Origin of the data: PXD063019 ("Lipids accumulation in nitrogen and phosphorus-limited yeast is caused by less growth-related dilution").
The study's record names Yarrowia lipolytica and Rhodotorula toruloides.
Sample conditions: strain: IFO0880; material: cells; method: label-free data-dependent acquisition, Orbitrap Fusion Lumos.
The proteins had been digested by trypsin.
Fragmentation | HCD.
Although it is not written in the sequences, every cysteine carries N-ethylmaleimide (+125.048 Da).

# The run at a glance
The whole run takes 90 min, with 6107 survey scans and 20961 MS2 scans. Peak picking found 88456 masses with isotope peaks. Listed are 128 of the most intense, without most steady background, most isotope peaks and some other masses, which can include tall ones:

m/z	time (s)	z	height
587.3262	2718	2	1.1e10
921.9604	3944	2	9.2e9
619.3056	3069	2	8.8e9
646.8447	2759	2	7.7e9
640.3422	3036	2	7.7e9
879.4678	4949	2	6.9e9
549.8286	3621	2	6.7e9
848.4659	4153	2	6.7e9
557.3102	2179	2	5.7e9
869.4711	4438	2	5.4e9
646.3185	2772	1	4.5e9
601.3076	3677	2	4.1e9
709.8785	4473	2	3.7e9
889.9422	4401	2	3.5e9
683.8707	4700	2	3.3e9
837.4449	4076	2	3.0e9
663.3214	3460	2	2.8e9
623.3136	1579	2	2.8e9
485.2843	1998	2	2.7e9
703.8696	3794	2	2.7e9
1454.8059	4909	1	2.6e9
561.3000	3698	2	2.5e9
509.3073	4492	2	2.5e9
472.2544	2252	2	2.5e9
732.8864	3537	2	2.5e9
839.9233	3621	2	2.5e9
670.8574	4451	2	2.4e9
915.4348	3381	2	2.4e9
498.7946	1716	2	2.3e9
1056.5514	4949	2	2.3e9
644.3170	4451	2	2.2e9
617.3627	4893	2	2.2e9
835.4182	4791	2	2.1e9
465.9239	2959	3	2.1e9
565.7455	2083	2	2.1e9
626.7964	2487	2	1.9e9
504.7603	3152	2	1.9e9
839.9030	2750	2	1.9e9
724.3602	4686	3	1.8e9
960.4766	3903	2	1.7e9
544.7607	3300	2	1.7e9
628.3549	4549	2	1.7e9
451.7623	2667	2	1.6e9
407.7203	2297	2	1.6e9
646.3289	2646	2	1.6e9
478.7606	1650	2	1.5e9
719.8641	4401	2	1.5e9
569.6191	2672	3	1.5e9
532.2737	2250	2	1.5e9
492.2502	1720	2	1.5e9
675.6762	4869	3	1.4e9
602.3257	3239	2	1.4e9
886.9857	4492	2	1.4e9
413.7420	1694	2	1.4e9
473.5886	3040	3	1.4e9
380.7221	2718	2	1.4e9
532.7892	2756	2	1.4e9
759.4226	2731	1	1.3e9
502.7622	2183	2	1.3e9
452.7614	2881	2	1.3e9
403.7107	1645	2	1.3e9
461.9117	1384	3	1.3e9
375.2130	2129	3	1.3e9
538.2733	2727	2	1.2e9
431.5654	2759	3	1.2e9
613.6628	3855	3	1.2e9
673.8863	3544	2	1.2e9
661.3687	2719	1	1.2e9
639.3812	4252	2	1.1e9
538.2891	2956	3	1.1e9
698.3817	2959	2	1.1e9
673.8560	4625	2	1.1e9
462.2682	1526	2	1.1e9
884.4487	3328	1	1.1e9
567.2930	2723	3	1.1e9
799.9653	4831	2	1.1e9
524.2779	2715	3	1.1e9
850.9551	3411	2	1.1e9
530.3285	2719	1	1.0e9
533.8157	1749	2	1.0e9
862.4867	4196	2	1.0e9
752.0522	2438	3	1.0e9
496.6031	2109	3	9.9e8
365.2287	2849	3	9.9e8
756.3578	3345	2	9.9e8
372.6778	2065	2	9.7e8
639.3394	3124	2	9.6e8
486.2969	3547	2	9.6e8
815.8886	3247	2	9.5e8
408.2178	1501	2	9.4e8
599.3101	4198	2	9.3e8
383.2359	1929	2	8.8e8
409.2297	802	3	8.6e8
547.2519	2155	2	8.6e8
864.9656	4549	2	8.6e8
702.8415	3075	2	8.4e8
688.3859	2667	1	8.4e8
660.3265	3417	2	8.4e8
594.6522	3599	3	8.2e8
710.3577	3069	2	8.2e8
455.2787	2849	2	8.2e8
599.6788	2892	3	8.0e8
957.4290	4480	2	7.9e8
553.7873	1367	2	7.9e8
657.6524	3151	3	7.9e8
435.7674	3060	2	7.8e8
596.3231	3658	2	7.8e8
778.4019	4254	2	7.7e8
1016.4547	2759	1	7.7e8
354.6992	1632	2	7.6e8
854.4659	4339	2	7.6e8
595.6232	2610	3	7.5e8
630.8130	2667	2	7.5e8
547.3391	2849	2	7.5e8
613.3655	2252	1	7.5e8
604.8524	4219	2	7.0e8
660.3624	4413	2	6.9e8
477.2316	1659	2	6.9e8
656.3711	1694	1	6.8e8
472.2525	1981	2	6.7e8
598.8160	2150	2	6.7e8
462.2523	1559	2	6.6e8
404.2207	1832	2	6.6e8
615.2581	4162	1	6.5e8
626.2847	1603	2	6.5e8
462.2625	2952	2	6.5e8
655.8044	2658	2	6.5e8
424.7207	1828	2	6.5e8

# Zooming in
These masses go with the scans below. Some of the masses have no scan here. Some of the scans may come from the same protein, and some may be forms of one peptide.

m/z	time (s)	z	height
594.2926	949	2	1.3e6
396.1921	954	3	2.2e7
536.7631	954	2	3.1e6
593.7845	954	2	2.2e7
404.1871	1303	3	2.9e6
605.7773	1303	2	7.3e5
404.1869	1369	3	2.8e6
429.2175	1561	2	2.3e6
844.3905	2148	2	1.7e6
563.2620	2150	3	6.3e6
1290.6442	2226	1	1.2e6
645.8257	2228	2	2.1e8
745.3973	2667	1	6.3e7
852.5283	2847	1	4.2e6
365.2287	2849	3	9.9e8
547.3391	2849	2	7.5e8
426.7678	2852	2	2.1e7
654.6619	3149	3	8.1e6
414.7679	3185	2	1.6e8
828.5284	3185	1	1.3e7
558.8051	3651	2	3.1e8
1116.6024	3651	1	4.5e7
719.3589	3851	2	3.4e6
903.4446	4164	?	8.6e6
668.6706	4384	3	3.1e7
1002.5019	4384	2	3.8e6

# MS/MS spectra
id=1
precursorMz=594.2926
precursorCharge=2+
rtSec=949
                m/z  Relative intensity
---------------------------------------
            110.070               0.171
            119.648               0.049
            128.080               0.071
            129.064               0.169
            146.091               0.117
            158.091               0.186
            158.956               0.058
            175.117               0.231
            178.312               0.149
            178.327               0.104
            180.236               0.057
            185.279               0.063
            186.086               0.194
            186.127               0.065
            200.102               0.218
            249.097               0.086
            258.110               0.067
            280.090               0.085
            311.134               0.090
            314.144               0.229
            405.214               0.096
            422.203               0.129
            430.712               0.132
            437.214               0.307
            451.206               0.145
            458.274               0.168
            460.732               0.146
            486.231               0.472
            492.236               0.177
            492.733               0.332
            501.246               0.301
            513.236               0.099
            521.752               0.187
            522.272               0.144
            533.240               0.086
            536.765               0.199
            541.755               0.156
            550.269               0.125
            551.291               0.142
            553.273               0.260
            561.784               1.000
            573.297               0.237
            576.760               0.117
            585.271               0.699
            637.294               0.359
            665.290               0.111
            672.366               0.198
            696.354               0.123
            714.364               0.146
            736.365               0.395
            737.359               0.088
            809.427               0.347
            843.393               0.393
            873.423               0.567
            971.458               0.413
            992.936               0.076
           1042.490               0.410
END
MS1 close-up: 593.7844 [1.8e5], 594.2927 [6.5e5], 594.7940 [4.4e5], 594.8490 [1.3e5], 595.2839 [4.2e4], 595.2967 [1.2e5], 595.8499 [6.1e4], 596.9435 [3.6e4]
Explained peaks: 110.070 [Imm-H]; 158.091 [a2]; 175.117 [y1]; 186.086 [b2]; 200.102 [int. AQ]; 314.144 [b3]; 405.214 [y7-CH4SO(2+)]; 437.214 [y7(2+)]; 451.206 [b4]; 492.236 [y8-H2O(2+)]; 492.733 [y8-NH3(2+)]; 501.246 [y8(2+)]; 522.272 [y4]; 533.240 [b5-NH3]; 536.765 [y9(2+)]; 550.269 [b5]; 561.784 [p-CH4SO(2+)]; 573.297 [y5-CH4SO]; 585.271 [p-NH3(2+)]; 637.294 [y5]; 665.290 [b6]; 672.366 [y6-CH4SO]; 736.365 [y6]; 809.427 [y7-CH4SO]; 873.423 [y7]
Peptide: NAQHVDM[Oxidation]SIR isolated at M+1
Chance of being right: 0.90

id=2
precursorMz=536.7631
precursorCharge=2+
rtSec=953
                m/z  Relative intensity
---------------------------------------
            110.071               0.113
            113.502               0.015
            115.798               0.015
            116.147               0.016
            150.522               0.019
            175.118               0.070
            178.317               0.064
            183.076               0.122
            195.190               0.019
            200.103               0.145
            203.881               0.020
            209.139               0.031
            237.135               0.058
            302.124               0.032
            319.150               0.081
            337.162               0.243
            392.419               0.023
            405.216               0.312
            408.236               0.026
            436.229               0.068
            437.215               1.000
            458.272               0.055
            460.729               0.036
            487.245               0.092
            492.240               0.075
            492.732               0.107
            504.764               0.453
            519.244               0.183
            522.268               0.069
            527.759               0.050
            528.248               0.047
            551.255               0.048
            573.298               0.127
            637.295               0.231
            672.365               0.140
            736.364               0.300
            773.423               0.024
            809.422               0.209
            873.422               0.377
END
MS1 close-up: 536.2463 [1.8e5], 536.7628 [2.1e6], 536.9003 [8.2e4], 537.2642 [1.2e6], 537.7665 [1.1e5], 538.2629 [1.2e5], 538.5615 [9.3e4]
Explained peaks: 110.071 [Imm-H]; 175.118 [y1]; 183.076 [b2-NH3]; 200.103 [b2]; 209.139 [int. HV-CO]; 237.135 [int. HV]; 319.150 [y5(2+)]; 337.162 [b3]; 405.216 [y7-CH4SO(2+)]; 408.236 [a4]; 436.229 [b4]; 437.215 [y7(2+)]; 458.272 [y4-CH4SO]; 492.240 [y8-H2O(2+)]; 492.732 [y8-NH3(2+)]; 504.764 [p-CH4SO(2+)]; 522.268 [y4]; 527.759 [p-H2O(2+)]; 528.248 [p-NH3(2+)]; 551.255 [b5]; 573.298 [y5-CH4SO]; 637.295 [y5]; 672.365 [y6-CH4SO]; 736.364 [y6]; 809.422 [y7-CH4SO]; 873.422 [y7]
Peptide: AQHVDM[Oxidation]SIR
Chance of being right: 0.99

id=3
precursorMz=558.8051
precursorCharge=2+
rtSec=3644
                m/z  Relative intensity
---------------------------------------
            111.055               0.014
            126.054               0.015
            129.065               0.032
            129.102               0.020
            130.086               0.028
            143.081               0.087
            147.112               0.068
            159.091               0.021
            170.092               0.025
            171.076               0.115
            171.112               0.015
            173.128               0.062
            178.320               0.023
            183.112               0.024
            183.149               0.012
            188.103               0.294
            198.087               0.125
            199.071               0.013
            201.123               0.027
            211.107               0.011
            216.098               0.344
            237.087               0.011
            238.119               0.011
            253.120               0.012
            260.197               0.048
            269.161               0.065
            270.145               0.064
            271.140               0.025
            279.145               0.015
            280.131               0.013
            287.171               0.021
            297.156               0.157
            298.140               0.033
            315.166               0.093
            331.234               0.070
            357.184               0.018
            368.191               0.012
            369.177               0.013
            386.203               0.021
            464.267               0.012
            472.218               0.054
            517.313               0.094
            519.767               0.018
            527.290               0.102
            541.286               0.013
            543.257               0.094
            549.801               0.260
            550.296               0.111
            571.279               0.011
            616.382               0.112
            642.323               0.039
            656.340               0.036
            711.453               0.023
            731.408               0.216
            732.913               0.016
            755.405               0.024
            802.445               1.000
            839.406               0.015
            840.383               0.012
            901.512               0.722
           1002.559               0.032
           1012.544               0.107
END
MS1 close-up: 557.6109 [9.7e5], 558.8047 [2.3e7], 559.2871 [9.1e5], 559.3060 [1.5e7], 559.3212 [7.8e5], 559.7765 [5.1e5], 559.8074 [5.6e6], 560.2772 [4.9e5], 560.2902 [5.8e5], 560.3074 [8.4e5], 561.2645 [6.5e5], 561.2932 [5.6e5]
Explained peaks: 129.102 [y1-H2O]; 130.086 [y1-NH3]; 147.112 [y1]; 159.091 [Imm-W]; 171.112 [int. VA]; 173.128 [int. TV-CO]; 183.112 [int. TV-H2O]; 188.103 [a2]; 198.087 [b2-H2O]; 199.071 [b2-NH3]; 201.123 [int. TV]; 216.098 [b2]; 260.197 [y2]; 287.171 [a3]; 297.156 [b3-H2O]; 298.140 [b3-NH3]; 315.166 [b3]; 331.234 [y3]; 368.191 [b4-H2O]; 369.177 [b4-NH3]; 386.203 [b4]; 472.218 [int. ADVW]; 517.313 [y4]; 549.801 [p-H2O(2+)]; 550.296 [p-NH3(2+)]; 616.382 [y5]; 731.408 [y6]; 802.445 [y7]; 839.406 [b8-H2O]; 840.383 [b8-NH3]; 901.512 [y8]; 1002.559 [y9]
Peptide: NTVADVWAIK
Chance of being right: 0.99

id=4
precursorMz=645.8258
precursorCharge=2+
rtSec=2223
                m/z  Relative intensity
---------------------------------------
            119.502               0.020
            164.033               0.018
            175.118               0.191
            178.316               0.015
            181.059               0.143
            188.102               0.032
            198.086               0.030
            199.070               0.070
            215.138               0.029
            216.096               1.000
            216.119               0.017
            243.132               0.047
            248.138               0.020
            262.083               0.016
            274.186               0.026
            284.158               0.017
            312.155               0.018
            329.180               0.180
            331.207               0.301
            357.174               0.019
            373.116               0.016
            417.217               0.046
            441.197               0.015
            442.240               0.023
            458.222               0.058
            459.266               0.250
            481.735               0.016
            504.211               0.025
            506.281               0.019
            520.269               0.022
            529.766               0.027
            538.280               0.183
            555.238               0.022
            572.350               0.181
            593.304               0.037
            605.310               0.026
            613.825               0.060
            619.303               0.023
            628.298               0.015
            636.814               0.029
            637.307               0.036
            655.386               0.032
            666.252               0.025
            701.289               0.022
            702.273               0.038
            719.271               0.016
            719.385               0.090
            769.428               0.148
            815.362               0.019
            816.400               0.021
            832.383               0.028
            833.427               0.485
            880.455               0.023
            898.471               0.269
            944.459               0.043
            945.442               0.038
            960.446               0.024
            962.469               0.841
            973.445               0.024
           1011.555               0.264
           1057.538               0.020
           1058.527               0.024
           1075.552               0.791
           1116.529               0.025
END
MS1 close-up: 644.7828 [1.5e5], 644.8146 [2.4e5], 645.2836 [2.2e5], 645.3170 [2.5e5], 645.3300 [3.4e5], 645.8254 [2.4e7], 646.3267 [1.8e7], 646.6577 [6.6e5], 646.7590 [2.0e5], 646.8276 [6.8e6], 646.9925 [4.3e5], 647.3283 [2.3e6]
Explained peaks: 175.118 [y1]; 188.102 [a2]; 198.086 [b2-H2O]; 199.070 [b2-NH3]; 215.138 [int. IE-CO]; 216.096 [b2]; 243.132 [int. IE]; 262.083 [int. NM[Oxidation]]; 274.186 [y2]; 312.155 [b3-NH3]; 329.180 [b3]; 331.207 [y3]; 357.174 [int. IEN]; 417.217 [y7(2+)]; 441.197 [b4-NH3]; 442.240 [y4-NH3]; 458.222 [b4]; 459.266 [y4]; 481.735 [y8(2+)]; 504.211 [int. IENM[Oxidation]]; 506.281 [y9-CH4SO(2+)]; 529.766 [y9-NH3(2+)]; 538.280 [y9(2+)]; 555.238 [b5-NH3]; 572.350 [y5]; 593.304 [y10-H2O(2+)]; 613.825 [p-CH4SO(2+)]; 636.814 [p-H2O(2+)]; 637.307 [p-NH3(2+)]; 655.386 [y6-CH4SO]; 701.289 [b6-H2O]; 702.273 [b6-NH3]; 719.385 [y6]; 769.428 [y7-CH4SO]; 815.362 [b7-NH3]; 816.400 [y7-NH3]; 832.383 [b7]; 833.427 [y7]; 898.471 [y8-CH4SO]; 944.459 [y8-H2O]; 945.442 [y8-NH3]; 960.446 [b8]; 962.469 [y8]; 1011.555 [y9-CH4SO]; 1057.538 [y9-H2O]; 1058.527 [y9-NH3]; 1075.552 [y9]; 1116.529 [b10]
Peptide: SQIENM[Oxidation]IQGVR
Chance of being right: 0.99

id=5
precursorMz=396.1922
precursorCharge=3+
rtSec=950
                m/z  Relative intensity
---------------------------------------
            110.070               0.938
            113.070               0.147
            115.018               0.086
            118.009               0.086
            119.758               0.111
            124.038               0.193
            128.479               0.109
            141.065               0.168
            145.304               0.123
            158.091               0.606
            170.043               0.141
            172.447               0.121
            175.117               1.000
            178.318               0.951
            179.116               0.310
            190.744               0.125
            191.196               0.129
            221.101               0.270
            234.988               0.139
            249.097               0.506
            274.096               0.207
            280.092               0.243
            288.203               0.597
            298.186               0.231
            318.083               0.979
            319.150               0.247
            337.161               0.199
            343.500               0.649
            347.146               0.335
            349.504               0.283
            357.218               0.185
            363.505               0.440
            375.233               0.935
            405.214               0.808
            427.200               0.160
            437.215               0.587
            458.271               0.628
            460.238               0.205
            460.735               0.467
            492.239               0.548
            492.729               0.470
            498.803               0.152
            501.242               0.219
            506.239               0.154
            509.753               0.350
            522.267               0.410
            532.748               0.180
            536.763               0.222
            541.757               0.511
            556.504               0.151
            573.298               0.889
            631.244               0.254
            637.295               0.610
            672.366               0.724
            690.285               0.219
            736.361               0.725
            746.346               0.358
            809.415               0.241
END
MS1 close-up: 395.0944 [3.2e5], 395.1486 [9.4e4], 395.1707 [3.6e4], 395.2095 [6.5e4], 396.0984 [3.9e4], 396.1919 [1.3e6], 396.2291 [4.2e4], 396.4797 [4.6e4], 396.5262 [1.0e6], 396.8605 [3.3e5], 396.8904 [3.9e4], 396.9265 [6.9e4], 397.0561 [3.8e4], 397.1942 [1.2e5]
Relative to scan 2, the neutral mass is about 114.04 Da heavier. The two peak together, so the shorter may have broken off the longer in the ion source. Recurring here: scan 2's y1, y4, y5, y5(2+), y6 and y7(2+).
Explained peaks: 110.070 [Imm-H]; 158.091 [a2]; 175.117 [y1]; 179.116 [y3-H2O(2+)]; 288.203 [y2]; 319.150 [y5(2+)]; 337.161 [int. AQH]; 357.218 [y3-H2O]; 375.233 [y3]; 405.214 [y7-CH4SO(2+)]; 437.215 [y7(2+)]; 458.271 [y4-CH4SO]; 492.239 [y8-H2O(2+)]; 492.729 [y8-NH3(2+)]; 501.242 [y8(2+)]; 522.267 [y4]; 536.763 [y9(2+)]; 573.298 [y5-CH4SO]; 637.295 [y5]; 672.366 [y6-CH4SO]; 736.361 [y6]
Peptide: NAQHVDM[Oxidation]SIR
Chance of being right: 0.99

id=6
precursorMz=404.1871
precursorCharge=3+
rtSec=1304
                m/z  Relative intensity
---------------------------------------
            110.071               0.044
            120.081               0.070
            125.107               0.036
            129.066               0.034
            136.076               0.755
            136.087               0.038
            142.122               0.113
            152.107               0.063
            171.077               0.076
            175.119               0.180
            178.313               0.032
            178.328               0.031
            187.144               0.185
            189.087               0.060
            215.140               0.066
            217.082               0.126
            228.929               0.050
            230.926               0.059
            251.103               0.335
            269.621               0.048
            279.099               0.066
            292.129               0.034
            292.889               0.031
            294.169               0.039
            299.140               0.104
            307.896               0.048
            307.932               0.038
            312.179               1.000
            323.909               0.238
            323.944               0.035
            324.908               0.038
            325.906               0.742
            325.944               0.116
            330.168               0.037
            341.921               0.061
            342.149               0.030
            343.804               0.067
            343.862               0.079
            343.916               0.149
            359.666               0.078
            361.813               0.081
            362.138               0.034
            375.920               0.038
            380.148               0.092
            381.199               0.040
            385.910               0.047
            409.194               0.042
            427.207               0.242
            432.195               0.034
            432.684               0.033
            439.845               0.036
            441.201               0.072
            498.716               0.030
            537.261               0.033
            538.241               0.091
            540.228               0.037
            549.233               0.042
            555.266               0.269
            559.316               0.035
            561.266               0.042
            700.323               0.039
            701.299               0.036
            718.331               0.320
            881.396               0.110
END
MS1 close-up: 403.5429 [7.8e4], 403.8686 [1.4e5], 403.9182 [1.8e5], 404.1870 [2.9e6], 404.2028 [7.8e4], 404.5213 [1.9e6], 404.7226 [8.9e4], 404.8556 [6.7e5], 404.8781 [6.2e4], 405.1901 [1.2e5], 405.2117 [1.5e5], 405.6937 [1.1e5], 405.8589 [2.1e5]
Explained peaks: 110.071 [Imm-H]; 136.076 [Imm-Y]; 175.119 [y1]; 187.144 [a2]; 189.087 [int. TD-CO]; 215.140 [b2]; 217.082 [int. TD]; 251.103 [int. DY-CO]; 269.621 [y4-NH3(2+)]; 279.099 [int. DY]; 292.129 [int. YQ]; 294.169 [y2-H2O]; 312.179 [y2]; 330.168 [b3]; 359.666 [y5(2+)]; 362.138 [int. TDY-H2O]; 380.148 [int. TDY]; 409.194 [y3-H2O]; 427.207 [y3]; 432.684 [y6-NH3(2+)]; 441.201 [y6(2+)]; 498.716 [y7(2+)]; 538.241 [y4-NH3]; 540.228 [y8-H2O(2+)]; 549.233 [y8(2+)]; 555.266 [y4]; 701.299 [y5-NH3]; 718.331 [y5]; 881.396 [y6]
Peptide: LTDYYQN[Deamidated]HR
Chance of being right: 0.99

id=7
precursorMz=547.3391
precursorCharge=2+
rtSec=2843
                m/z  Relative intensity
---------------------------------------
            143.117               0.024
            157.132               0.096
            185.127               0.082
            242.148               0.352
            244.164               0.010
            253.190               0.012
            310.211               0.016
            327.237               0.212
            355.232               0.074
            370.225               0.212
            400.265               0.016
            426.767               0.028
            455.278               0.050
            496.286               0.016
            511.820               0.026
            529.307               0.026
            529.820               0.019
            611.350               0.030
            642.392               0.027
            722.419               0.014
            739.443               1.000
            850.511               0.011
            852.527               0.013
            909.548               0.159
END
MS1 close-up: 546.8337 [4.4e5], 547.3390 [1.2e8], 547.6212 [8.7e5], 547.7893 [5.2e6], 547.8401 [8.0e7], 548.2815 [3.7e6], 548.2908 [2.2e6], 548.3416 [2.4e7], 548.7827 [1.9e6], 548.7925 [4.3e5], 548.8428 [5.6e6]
Explained peaks: 157.132 [a2]; 185.127 [b2]; 242.148 [b3]; 244.164 [y2]; 327.237 [a4]; 355.232 [b4]; 370.225 [y6(2+)]; 400.265 [y3]; 426.767 [y7(2+)]; 455.278 [y8(2+)]; 496.286 [int. PIER]; 511.820 [y9(2+)]; 529.307 [y4]; 642.392 [y5]; 722.419 [y6-NH3]; 739.443 [y6]; 850.511 [b8]; 852.527 [y7]; 909.548 [y8]
Peptide: ALGLPIERPK
Chance of being right: 0.99

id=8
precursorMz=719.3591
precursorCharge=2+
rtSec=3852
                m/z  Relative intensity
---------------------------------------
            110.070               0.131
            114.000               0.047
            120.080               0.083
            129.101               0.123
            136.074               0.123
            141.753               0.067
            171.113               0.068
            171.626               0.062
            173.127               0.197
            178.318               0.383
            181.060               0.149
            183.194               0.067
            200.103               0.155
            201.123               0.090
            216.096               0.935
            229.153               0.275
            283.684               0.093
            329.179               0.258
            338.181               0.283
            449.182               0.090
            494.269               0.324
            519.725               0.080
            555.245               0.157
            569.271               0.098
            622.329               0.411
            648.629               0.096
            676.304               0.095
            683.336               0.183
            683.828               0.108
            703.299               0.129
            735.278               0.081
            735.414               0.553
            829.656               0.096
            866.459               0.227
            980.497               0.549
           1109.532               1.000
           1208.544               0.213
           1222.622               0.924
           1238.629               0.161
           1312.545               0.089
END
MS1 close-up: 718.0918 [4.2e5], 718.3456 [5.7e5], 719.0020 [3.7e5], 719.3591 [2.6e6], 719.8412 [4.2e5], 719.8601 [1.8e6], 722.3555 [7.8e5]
Relative to scan 4, this peptide measures about 147.07 Da heavier. The peaks in common include scan 4's b2 and b3. Moved by the same mass: scan 4's y6 to 866.459 (y7 here), y7 to 980.497 (y8 here), y8 to 1109.532 (y9 here), y9 to 1222.622 (y10 here).
Explained peaks: 136.074 [Imm-Y]; 216.096 [b2]; 329.179 [b3]; 338.181 [y2]; 494.269 [y4]; 555.245 [b5-NH3]; 622.329 [y5]; 703.299 [b6]; 735.414 [y6]; 866.459 [y7]; 980.497 [y8]; 1109.532 [y9]; 1222.622 [y10]; 1238.629 [b11-H2O]
Peptide: SQIENMIQGVRY
Chance of being right: 0.99

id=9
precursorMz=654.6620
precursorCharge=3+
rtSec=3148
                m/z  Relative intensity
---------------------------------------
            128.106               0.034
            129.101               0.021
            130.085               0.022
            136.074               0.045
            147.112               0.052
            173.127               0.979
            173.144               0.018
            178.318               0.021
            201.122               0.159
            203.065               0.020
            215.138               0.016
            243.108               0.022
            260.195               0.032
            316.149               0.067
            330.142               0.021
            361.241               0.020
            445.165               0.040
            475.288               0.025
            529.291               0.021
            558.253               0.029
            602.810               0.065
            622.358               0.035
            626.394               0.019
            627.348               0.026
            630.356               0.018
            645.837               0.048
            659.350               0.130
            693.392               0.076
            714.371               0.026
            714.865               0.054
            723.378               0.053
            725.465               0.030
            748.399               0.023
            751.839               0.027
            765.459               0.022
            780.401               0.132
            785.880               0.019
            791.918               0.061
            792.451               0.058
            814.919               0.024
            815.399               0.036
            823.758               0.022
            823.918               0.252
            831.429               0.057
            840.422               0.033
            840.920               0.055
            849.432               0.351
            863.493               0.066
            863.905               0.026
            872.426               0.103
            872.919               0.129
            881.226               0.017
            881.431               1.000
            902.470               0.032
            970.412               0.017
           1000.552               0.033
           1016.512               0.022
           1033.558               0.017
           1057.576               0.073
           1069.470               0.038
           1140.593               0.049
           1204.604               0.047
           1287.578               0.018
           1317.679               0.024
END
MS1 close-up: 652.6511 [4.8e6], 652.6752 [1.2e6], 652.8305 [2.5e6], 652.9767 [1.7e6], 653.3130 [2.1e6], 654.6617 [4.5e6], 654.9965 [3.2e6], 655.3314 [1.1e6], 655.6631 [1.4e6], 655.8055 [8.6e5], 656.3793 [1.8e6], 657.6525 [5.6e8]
Explained peaks: 129.101 [y1-H2O]; 130.085 [y1-NH3]; 147.112 [y1]; 173.127 [a2]; 201.122 [b2]; 203.065 [int. DS]; 215.138 [int. TI]; 243.108 [int. NQ]; 260.195 [y2]; 316.149 [b3]; 330.142 [int. SNQ]; 361.241 [y3]; 445.165 [int. DSNQ]; 475.288 [y4]; 529.291 [y10(2+)]; 602.810 [y11(2+)]; 622.358 [y5]; 627.348 [y12-CH4SO(2+)]; 659.350 [y12(2+)]; 693.392 [y6]; 714.371 [y13-H2O(2+)]; 714.865 [y13-NH3(2+)]; 723.378 [y13(2+)]; 748.399 [y14-CH4SO(2+)]; 780.401 [y14(2+)]; 791.918 [y15-CH4SO(2+)]; 792.451 [y7]; 814.919 [y15-H2O(2+)]; 815.399 [y15-NH3(2+)]; 823.918 [y15(2+)]; 849.432 [y16-CH4SO(2+)]; 863.493 [y8]; 872.426 [y16-H2O(2+)]; 872.919 [y16-NH3(2+)]; 881.431 [y16(2+)]; 1000.552 [y9]; 1057.576 [y10]; 1204.604 [y11]; 1317.679 [y12]
Peptide: SIDSNQLM[Oxidation]GHAVAFNTIK
Chance of being right: 0.99

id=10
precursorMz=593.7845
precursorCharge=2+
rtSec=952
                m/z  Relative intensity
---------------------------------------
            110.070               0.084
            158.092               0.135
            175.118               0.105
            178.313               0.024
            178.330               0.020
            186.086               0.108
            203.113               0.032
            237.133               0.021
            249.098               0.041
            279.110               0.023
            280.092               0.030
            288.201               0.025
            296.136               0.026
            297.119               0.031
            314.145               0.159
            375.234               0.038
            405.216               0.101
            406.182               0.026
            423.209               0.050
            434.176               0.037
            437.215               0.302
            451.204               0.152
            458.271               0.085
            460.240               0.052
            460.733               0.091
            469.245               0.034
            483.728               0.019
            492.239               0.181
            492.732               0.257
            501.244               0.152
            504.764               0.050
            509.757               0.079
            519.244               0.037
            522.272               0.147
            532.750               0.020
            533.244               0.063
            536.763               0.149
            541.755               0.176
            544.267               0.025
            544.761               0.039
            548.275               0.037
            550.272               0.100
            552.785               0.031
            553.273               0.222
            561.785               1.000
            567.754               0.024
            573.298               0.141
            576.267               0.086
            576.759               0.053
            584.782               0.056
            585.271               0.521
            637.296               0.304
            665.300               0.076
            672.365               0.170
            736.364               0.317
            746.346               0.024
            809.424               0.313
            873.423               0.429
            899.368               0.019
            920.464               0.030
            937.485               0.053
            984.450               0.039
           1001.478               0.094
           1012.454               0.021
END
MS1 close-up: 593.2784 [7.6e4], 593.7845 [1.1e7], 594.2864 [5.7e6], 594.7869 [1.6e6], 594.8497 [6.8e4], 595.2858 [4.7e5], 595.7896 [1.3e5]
Same neutral mass as scan 5, at another charge and at about the same time. The peaks in common include scan 5's y2, y3, y4, y5, y6, y7(2+), y8(2+) and y9(2+).
Explained peaks: 110.070 [Imm-H]; 158.092 [a2]; 175.118 [y1]; 186.086 [b2]; 237.133 [int. HV]; 288.201 [y2]; 296.136 [b3-H2O]; 297.119 [b3-NH3]; 314.145 [b3]; 375.234 [y3]; 405.216 [y7-CH4SO(2+)]; 423.209 [a4]; 434.176 [b4-NH3]; 437.215 [y7(2+)]; 451.204 [b4]; 458.271 [y4-CH4SO]; 469.245 [y8-CH4SO(2+)]; 492.239 [y8-H2O(2+)]; 492.732 [y8-NH3(2+)]; 501.244 [y8(2+)]; 504.764 [y9-CH4SO(2+)]; 522.272 [y4]; 533.244 [b5-NH3]; 536.763 [y9(2+)]; 550.272 [b5]; 561.785 [p-CH4SO(2+)]; 573.298 [y5-CH4SO]; 584.782 [p-H2O(2+)]; 585.271 [p-NH3(2+)]; 637.296 [y5]; 665.300 [b6]; 672.365 [y6-CH4SO]; 736.364 [y6]; 809.424 [y7-CH4SO]; 873.423 [y7]; 899.368 [b8]; 937.485 [y8-CH4SO]; 984.450 [y8-NH3]; 1001.478 [y8]; 1012.454 [b9]
Peptide: NAQHVDM[Oxidation]SIR
Chance of being right: 0.99

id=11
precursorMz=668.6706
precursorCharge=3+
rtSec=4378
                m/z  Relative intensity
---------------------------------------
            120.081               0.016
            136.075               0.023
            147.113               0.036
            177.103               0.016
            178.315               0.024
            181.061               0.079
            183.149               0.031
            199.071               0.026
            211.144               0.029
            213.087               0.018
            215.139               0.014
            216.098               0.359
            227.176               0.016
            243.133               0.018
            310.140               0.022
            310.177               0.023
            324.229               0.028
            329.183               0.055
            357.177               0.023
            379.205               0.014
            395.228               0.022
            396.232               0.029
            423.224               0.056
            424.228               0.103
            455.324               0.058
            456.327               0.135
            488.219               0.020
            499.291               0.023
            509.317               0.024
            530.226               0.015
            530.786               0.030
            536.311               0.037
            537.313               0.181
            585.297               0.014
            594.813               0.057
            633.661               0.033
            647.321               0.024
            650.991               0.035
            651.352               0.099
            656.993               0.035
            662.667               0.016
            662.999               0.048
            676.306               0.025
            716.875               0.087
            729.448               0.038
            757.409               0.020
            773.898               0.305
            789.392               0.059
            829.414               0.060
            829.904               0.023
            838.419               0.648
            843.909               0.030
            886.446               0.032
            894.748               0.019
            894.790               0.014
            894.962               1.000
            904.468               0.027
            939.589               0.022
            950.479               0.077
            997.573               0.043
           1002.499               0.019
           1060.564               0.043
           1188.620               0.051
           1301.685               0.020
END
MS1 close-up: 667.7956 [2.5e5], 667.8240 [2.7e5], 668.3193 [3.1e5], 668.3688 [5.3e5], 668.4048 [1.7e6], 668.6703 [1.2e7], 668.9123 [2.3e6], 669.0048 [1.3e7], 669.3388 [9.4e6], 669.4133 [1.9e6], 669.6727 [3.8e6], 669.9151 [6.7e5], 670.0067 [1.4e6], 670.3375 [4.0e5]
Relative to scan 8, the neutral mass is about 566.29 Da heavier. The peaks in common include scan 8's b2 and b3. Shifted by that mass: scan 8's y2 to 904.468 (y7 here), y4 to 1060.564 (y9 here), y5 to 1188.620 (y10 here).
Explained peaks: 120.081 [Imm-F]; 136.075 [Imm-Y]; 147.113 [y1]; 199.071 [b2-NH3]; 215.139 [int. IE-CO]; 216.098 [b2]; 243.133 [int. IE]; 310.177 [y2]; 329.183 [b3]; 357.177 [int. IEN]; 488.219 [int. IENM]; 530.786 [y9(2+)]; 594.813 [y10(2+)]; 651.352 [y11(2+)]; 662.667 [p-H2O(3+)]; 662.999 [p-NH3(3+)]; 716.875 [y12(2+)]; 773.898 [y13(2+)]; 829.414 [y14-H2O(2+)]; 829.904 [y14-NH3(2+)]; 838.419 [y14(2+)]; 886.446 [y15-NH3(2+)]; 894.962 [y15(2+)]; 904.468 [y7]; 950.479 [y16-NH3(2+)]; 1060.564 [y9]; 1188.620 [y10]
Peptide: SQIENMIQGVRYGFAYK
Chance of being right: 0.99

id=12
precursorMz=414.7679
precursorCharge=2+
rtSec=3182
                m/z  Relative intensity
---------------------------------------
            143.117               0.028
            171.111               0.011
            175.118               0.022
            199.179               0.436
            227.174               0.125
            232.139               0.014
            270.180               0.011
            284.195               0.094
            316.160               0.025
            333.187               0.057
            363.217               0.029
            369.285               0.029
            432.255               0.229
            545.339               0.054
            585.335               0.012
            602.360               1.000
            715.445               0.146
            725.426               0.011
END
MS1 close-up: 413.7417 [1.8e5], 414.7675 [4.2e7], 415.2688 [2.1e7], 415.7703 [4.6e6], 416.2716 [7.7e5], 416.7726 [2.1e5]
Explained peaks: 143.117 [int. LG-CO]; 171.111 [int. LG]; 175.118 [y1]; 199.179 [a2]; 227.174 [b2]; 232.139 [y2]; 270.180 [int. GIV]; 284.195 [b3]; 316.160 [y3-NH3]; 333.187 [y3]; 432.255 [y4]; 545.339 [y5]; 585.335 [y6-NH3]; 602.360 [y6]; 715.445 [y7]
Peptide: LLGIVTGR
Chance of being right: 0.99

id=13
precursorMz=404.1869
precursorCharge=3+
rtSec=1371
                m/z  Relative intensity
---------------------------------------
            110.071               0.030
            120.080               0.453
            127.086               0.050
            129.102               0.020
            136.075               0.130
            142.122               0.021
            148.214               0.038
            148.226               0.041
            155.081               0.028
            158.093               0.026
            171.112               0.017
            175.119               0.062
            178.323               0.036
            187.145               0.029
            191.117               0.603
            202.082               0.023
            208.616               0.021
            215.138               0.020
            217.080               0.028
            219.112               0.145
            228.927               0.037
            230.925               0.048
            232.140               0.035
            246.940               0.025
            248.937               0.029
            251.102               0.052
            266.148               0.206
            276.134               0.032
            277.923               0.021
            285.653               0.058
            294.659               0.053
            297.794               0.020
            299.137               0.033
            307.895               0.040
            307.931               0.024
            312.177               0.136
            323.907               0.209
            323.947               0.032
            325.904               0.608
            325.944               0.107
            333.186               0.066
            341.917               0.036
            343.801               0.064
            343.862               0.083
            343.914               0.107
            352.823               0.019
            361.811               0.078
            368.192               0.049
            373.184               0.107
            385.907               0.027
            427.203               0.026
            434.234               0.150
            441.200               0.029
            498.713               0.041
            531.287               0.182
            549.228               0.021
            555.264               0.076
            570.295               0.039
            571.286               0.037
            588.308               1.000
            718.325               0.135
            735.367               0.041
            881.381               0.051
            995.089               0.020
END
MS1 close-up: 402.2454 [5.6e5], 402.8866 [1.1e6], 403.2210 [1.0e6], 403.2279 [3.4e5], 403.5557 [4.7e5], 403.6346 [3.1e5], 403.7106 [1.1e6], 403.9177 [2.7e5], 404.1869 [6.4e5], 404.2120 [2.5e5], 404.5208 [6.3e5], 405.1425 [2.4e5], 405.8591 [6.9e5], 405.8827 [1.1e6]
Same precursor as scan 6. Recurring here: scan 6's y2, y3, y4, y5, y6, y6(2+), y7(2+) and y8(2+).
Explained peaks: 110.071 [Imm-H]; 136.075 [Imm-Y]; 158.093 [y1-NH3]; 175.119 [y1]; 187.145 [a2]; 215.138 [b2]; 312.177 [y2]; 427.203 [y3]; 441.200 [y6(2+)]; 498.713 [y7(2+)]; 549.228 [y8(2+)]; 555.264 [y4]; 718.325 [y5]; 881.381 [y6]
Peptide: LTDYYQN[Deamidated]HR
Chance of being right: 0.85

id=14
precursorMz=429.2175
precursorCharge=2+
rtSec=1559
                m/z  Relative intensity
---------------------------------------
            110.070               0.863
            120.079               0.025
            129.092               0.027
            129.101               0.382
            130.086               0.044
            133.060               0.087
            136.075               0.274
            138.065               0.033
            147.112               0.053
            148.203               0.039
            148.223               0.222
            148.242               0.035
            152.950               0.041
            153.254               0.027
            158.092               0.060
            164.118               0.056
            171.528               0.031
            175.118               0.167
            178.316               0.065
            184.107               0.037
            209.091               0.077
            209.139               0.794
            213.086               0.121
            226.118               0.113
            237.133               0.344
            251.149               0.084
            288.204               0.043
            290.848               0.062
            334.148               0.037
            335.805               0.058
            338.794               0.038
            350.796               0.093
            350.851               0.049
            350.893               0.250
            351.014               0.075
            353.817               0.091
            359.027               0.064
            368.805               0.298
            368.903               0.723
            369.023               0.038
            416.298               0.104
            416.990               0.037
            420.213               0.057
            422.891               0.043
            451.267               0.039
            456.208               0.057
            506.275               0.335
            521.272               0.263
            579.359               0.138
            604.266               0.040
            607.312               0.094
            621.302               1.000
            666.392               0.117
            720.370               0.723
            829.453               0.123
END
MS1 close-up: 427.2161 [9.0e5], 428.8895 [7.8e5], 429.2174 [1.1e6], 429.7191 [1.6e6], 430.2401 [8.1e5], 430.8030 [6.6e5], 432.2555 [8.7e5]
Explained peaks: 110.070 [Imm-H]; 158.092 [y1-NH3]; 175.118 [y1]; 209.139 [a2]; 237.133 [b2]; 288.204 [y2]; 334.148 [b3-H2O]; 420.213 [p-H2O(2+)]; 506.275 [y4]; 604.266 [y5-NH3]; 621.302 [y5]; 720.370 [y6]
Peptide: HVDMSIR
Chance of being right: 0.98

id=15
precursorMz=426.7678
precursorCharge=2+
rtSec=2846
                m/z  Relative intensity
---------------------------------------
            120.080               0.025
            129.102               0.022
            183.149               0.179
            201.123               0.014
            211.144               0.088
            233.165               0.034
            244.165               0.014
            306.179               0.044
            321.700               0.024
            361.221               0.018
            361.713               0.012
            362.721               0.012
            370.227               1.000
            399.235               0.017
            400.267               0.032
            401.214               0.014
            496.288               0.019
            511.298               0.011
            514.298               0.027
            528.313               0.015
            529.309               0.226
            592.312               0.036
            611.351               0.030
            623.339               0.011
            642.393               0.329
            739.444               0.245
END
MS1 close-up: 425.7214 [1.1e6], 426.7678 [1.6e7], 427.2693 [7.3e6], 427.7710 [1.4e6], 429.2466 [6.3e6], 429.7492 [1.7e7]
Compared with scan 7, the neutral mass is about 241.14 Da lighter. Shared peaks include scan 7's y2, y3, y4, y5, y6 and y6(2+).
Explained peaks: 129.102 [y1-H2O]; 183.149 [a2]; 211.144 [b2]; 244.165 [y2]; 321.700 [y5(2+)]; 361.221 [y6-H2O(2+)]; 361.713 [y6-NH3(2+)]; 370.227 [y6(2+)]; 399.235 [int. IER]; 400.267 [y3]; 496.288 [int. PIER]; 511.298 [y4-H2O]; 529.309 [y4]; 642.393 [y5]; 739.444 [y6]
Peptide: LPIERPK
Chance of being right: 0.99

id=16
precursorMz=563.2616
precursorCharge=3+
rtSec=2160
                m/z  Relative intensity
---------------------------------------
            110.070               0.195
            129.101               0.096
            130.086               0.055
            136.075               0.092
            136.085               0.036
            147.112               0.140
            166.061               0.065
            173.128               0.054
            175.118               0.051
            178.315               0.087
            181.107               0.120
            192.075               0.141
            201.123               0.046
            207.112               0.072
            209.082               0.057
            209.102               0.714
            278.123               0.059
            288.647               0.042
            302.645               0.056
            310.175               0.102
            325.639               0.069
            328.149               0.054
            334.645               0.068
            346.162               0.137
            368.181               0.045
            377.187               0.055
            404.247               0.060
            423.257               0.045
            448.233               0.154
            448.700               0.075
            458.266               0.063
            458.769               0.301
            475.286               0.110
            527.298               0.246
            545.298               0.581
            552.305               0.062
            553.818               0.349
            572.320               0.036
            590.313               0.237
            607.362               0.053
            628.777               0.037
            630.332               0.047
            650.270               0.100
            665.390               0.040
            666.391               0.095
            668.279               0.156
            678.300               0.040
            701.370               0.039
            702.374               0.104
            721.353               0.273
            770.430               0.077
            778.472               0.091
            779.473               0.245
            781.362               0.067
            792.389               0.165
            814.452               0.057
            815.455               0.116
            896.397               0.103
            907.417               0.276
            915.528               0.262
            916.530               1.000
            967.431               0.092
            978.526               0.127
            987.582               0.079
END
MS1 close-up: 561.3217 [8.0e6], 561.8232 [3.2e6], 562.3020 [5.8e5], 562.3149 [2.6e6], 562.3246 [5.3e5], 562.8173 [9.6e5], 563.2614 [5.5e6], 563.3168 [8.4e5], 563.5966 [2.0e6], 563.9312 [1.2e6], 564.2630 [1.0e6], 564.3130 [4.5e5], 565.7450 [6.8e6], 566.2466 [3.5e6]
Explained peaks: 129.101 [y1-H2O]; 130.086 [y1-NH3]; 136.075 [Imm-Y]; 147.112 [y1]; 325.639 [b6-H2O(2+)]; 334.645 [b6(2+)]; 377.187 [b3]; 404.247 [y4]; 448.700 [b8(2+)]; 458.266 [y5-NH3]; 475.286 [y5]; 590.313 [y6]; 650.270 [b6-H2O]; 668.279 [b6]; 721.353 [y7]; 781.362 [b7]; 792.389 [y8]; 896.397 [b8]; 907.417 [y9]; 967.431 [b9]
Peptide: YRGM[Oxidation]GSIDAMDAGTVK
Chance of being right: 0.99
Looks chimeric with: AHHLIELYK (2+), giving 209.102 [b2]; 310.175 [y2]; 346.162 [b3]; 423.257 [y3]; 701.370 [b6]; 778.472 [y6]; 814.452 [b7]; 915.528 [y7]

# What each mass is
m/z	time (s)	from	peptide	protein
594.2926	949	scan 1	NAQHVDM[Oxidation]SIR isolated at M+1	BY PROTMAP: gi|647397136|emb|CDR39931.1| RHTO0S04e12200g1_1 [Rhodosporidium toruloides] (A0A0K3CJT5)
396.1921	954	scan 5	NAQHVDM[Oxidation]SIR	BY PROTMAP: gi|647397136|emb|CDR39931.1| RHTO0S04e12200g1_1 [Rhodosporidium toruloides] (A0A0K3CJT5)
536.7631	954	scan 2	AQHVDM[Oxidation]SIR	BY PROTMAP: gi|647397136|emb|CDR39931.1| RHTO0S04e12200g1_1 [Rhodosporidium toruloides] (A0A0K3CJT5)
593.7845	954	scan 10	NAQHVDM[Oxidation]SIR	BY PROTMAP: gi|647397136|emb|CDR39931.1| RHTO0S04e12200g1_1 [Rhodosporidium toruloides] (A0A0K3CJT5)
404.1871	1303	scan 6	LTDYYQN[Deamidated]HR	BY PROTMAP: gi|647395795|emb|CDR37501.1| RHTO0S02e15654g1_1 [Rhodosporidium toruloides] (A0A0K3CA29)
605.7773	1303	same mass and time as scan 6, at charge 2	LTDYYQN[Deamidated]HR	BY PROTMAP: gi|647395795|emb|CDR37501.1| RHTO0S02e15654g1_1 [Rhodosporidium toruloides] (A0A0K3CA29)
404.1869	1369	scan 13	LTDYYQN[Deamidated]HR	BY PROTMAP: gi|647395795|emb|CDR37501.1| RHTO0S02e15654g1_1 [Rhodosporidium toruloides] (A0A0K3CA29)
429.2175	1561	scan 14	HVDMSIR	BY PROTMAP: gi|647397136|emb|CDR39931.1| RHTO0S04e12200g1_1 [Rhodosporidium toruloides] (A0A0K3CJT5)
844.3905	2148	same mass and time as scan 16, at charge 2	YRGM[Oxidation]GSIDAMDAGTVK	Inosine-5'-monophosphate dehydrogenase (A0A0K3CAJ2)
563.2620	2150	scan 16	YRGM[Oxidation]GSIDAMDAGTVK	Inosine-5'-monophosphate dehydrogenase (A0A0K3CAJ2)
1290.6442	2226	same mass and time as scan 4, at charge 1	SQIENM[Oxidation]IQGVR	BY PROTMAP: gi|647397136|emb|CDR39931.1| RHTO0S04e12200g1_1 [Rhodosporidium toruloides] (A0A0K3CJT5)
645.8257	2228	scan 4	SQIENM[Oxidation]IQGVR	BY PROTMAP: gi|647397136|emb|CDR39931.1| RHTO0S04e12200g1_1 [Rhodosporidium toruloides] (A0A0K3CJT5)
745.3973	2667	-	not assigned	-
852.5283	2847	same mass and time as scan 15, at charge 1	LPIERPK	Citrate synthase (A0A061BRH6)
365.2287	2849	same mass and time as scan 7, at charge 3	ALGLPIERPK	Citrate synthase (A0A061BRH6)
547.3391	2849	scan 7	ALGLPIERPK	Citrate synthase (A0A061BRH6)
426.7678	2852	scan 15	LPIERPK	Citrate synthase (A0A061BRH6)
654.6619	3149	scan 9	SIDSNQLM[Oxidation]GHAVAFNTIK	BY PROTMAP: gi|647395795|emb|CDR37501.1| RHTO0S02e15654g1_1 [Rhodosporidium toruloides] (A0A0K3CA29)
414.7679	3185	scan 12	LLGIVTGR	Inosine-5'-monophosphate dehydrogenase (A0A0K3CAJ2)
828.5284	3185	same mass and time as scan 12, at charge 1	LLGIVTGR	Inosine-5'-monophosphate dehydrogenase (A0A0K3CAJ2)
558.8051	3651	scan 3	NTVADVWAIK	Inosine-5'-monophosphate dehydrogenase (A0A0K3CAJ2)
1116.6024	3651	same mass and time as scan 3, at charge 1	NTVADVWAIK	Inosine-5'-monophosphate dehydrogenase (A0A0K3CAJ2)
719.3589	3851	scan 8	SQIENMIQGVRY	BY PROTMAP: gi|647397136|emb|CDR39931.1| RHTO0S04e12200g1_1 [Rhodosporidium toruloides] (A0A0K3CJT5)
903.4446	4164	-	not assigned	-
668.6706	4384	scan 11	SQIENMIQGVRYGFAYK	BY PROTMAP: gi|647397136|emb|CDR39931.1| RHTO0S04e12200g1_1 [Rhodosporidium toruloides] (A0A0K3CJT5)
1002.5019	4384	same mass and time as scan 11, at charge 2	SQIENMIQGVRYGFAYK	BY PROTMAP: gi|647397136|emb|CDR39931.1| RHTO0S04e12200g1_1 [Rhodosporidium toruloides] (A0A0K3CJT5)

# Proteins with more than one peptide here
- Scans 1, 2, 4, 5, 8, 10, 11 and 14: 6 peptides of BY PROTMAP: gi|647397136|emb|CDR39931.1| RHTO0S04e12200g1_1 [Rhodosporidium toruloides] (FGENESH: predicted gene_8.481, A0A0K3CJT5). These scans cover residues 37-46 and 81-97 of its 200 residues.
- Scans 3, 12 and 16: 3 peptides of Inosine-5'-monophosphate dehydrogenase (FGENESH: predicted gene_1.27, A0A0K3CAJ2). These scans cover residues 132-141, 161-168 and 416-431 of its 532 residues.
- Scans 6, 9 and 13: 2 peptides of BY PROTMAP: gi|647395795|emb|CDR37501.1| RHTO0S02e15654g1_1 [Rhodosporidium toruloides] (FGENESH: predicted gene_5.15, A0A0K3CA29). These scans cover residues 155-163 and 168-185 of its 392 residues.
- Scans 7 and 15: 2 peptides of Citrate synthase (RHTO0S_29e00408g, A0A061BRH6). These scans cover residues 436-445 of its 457 residues.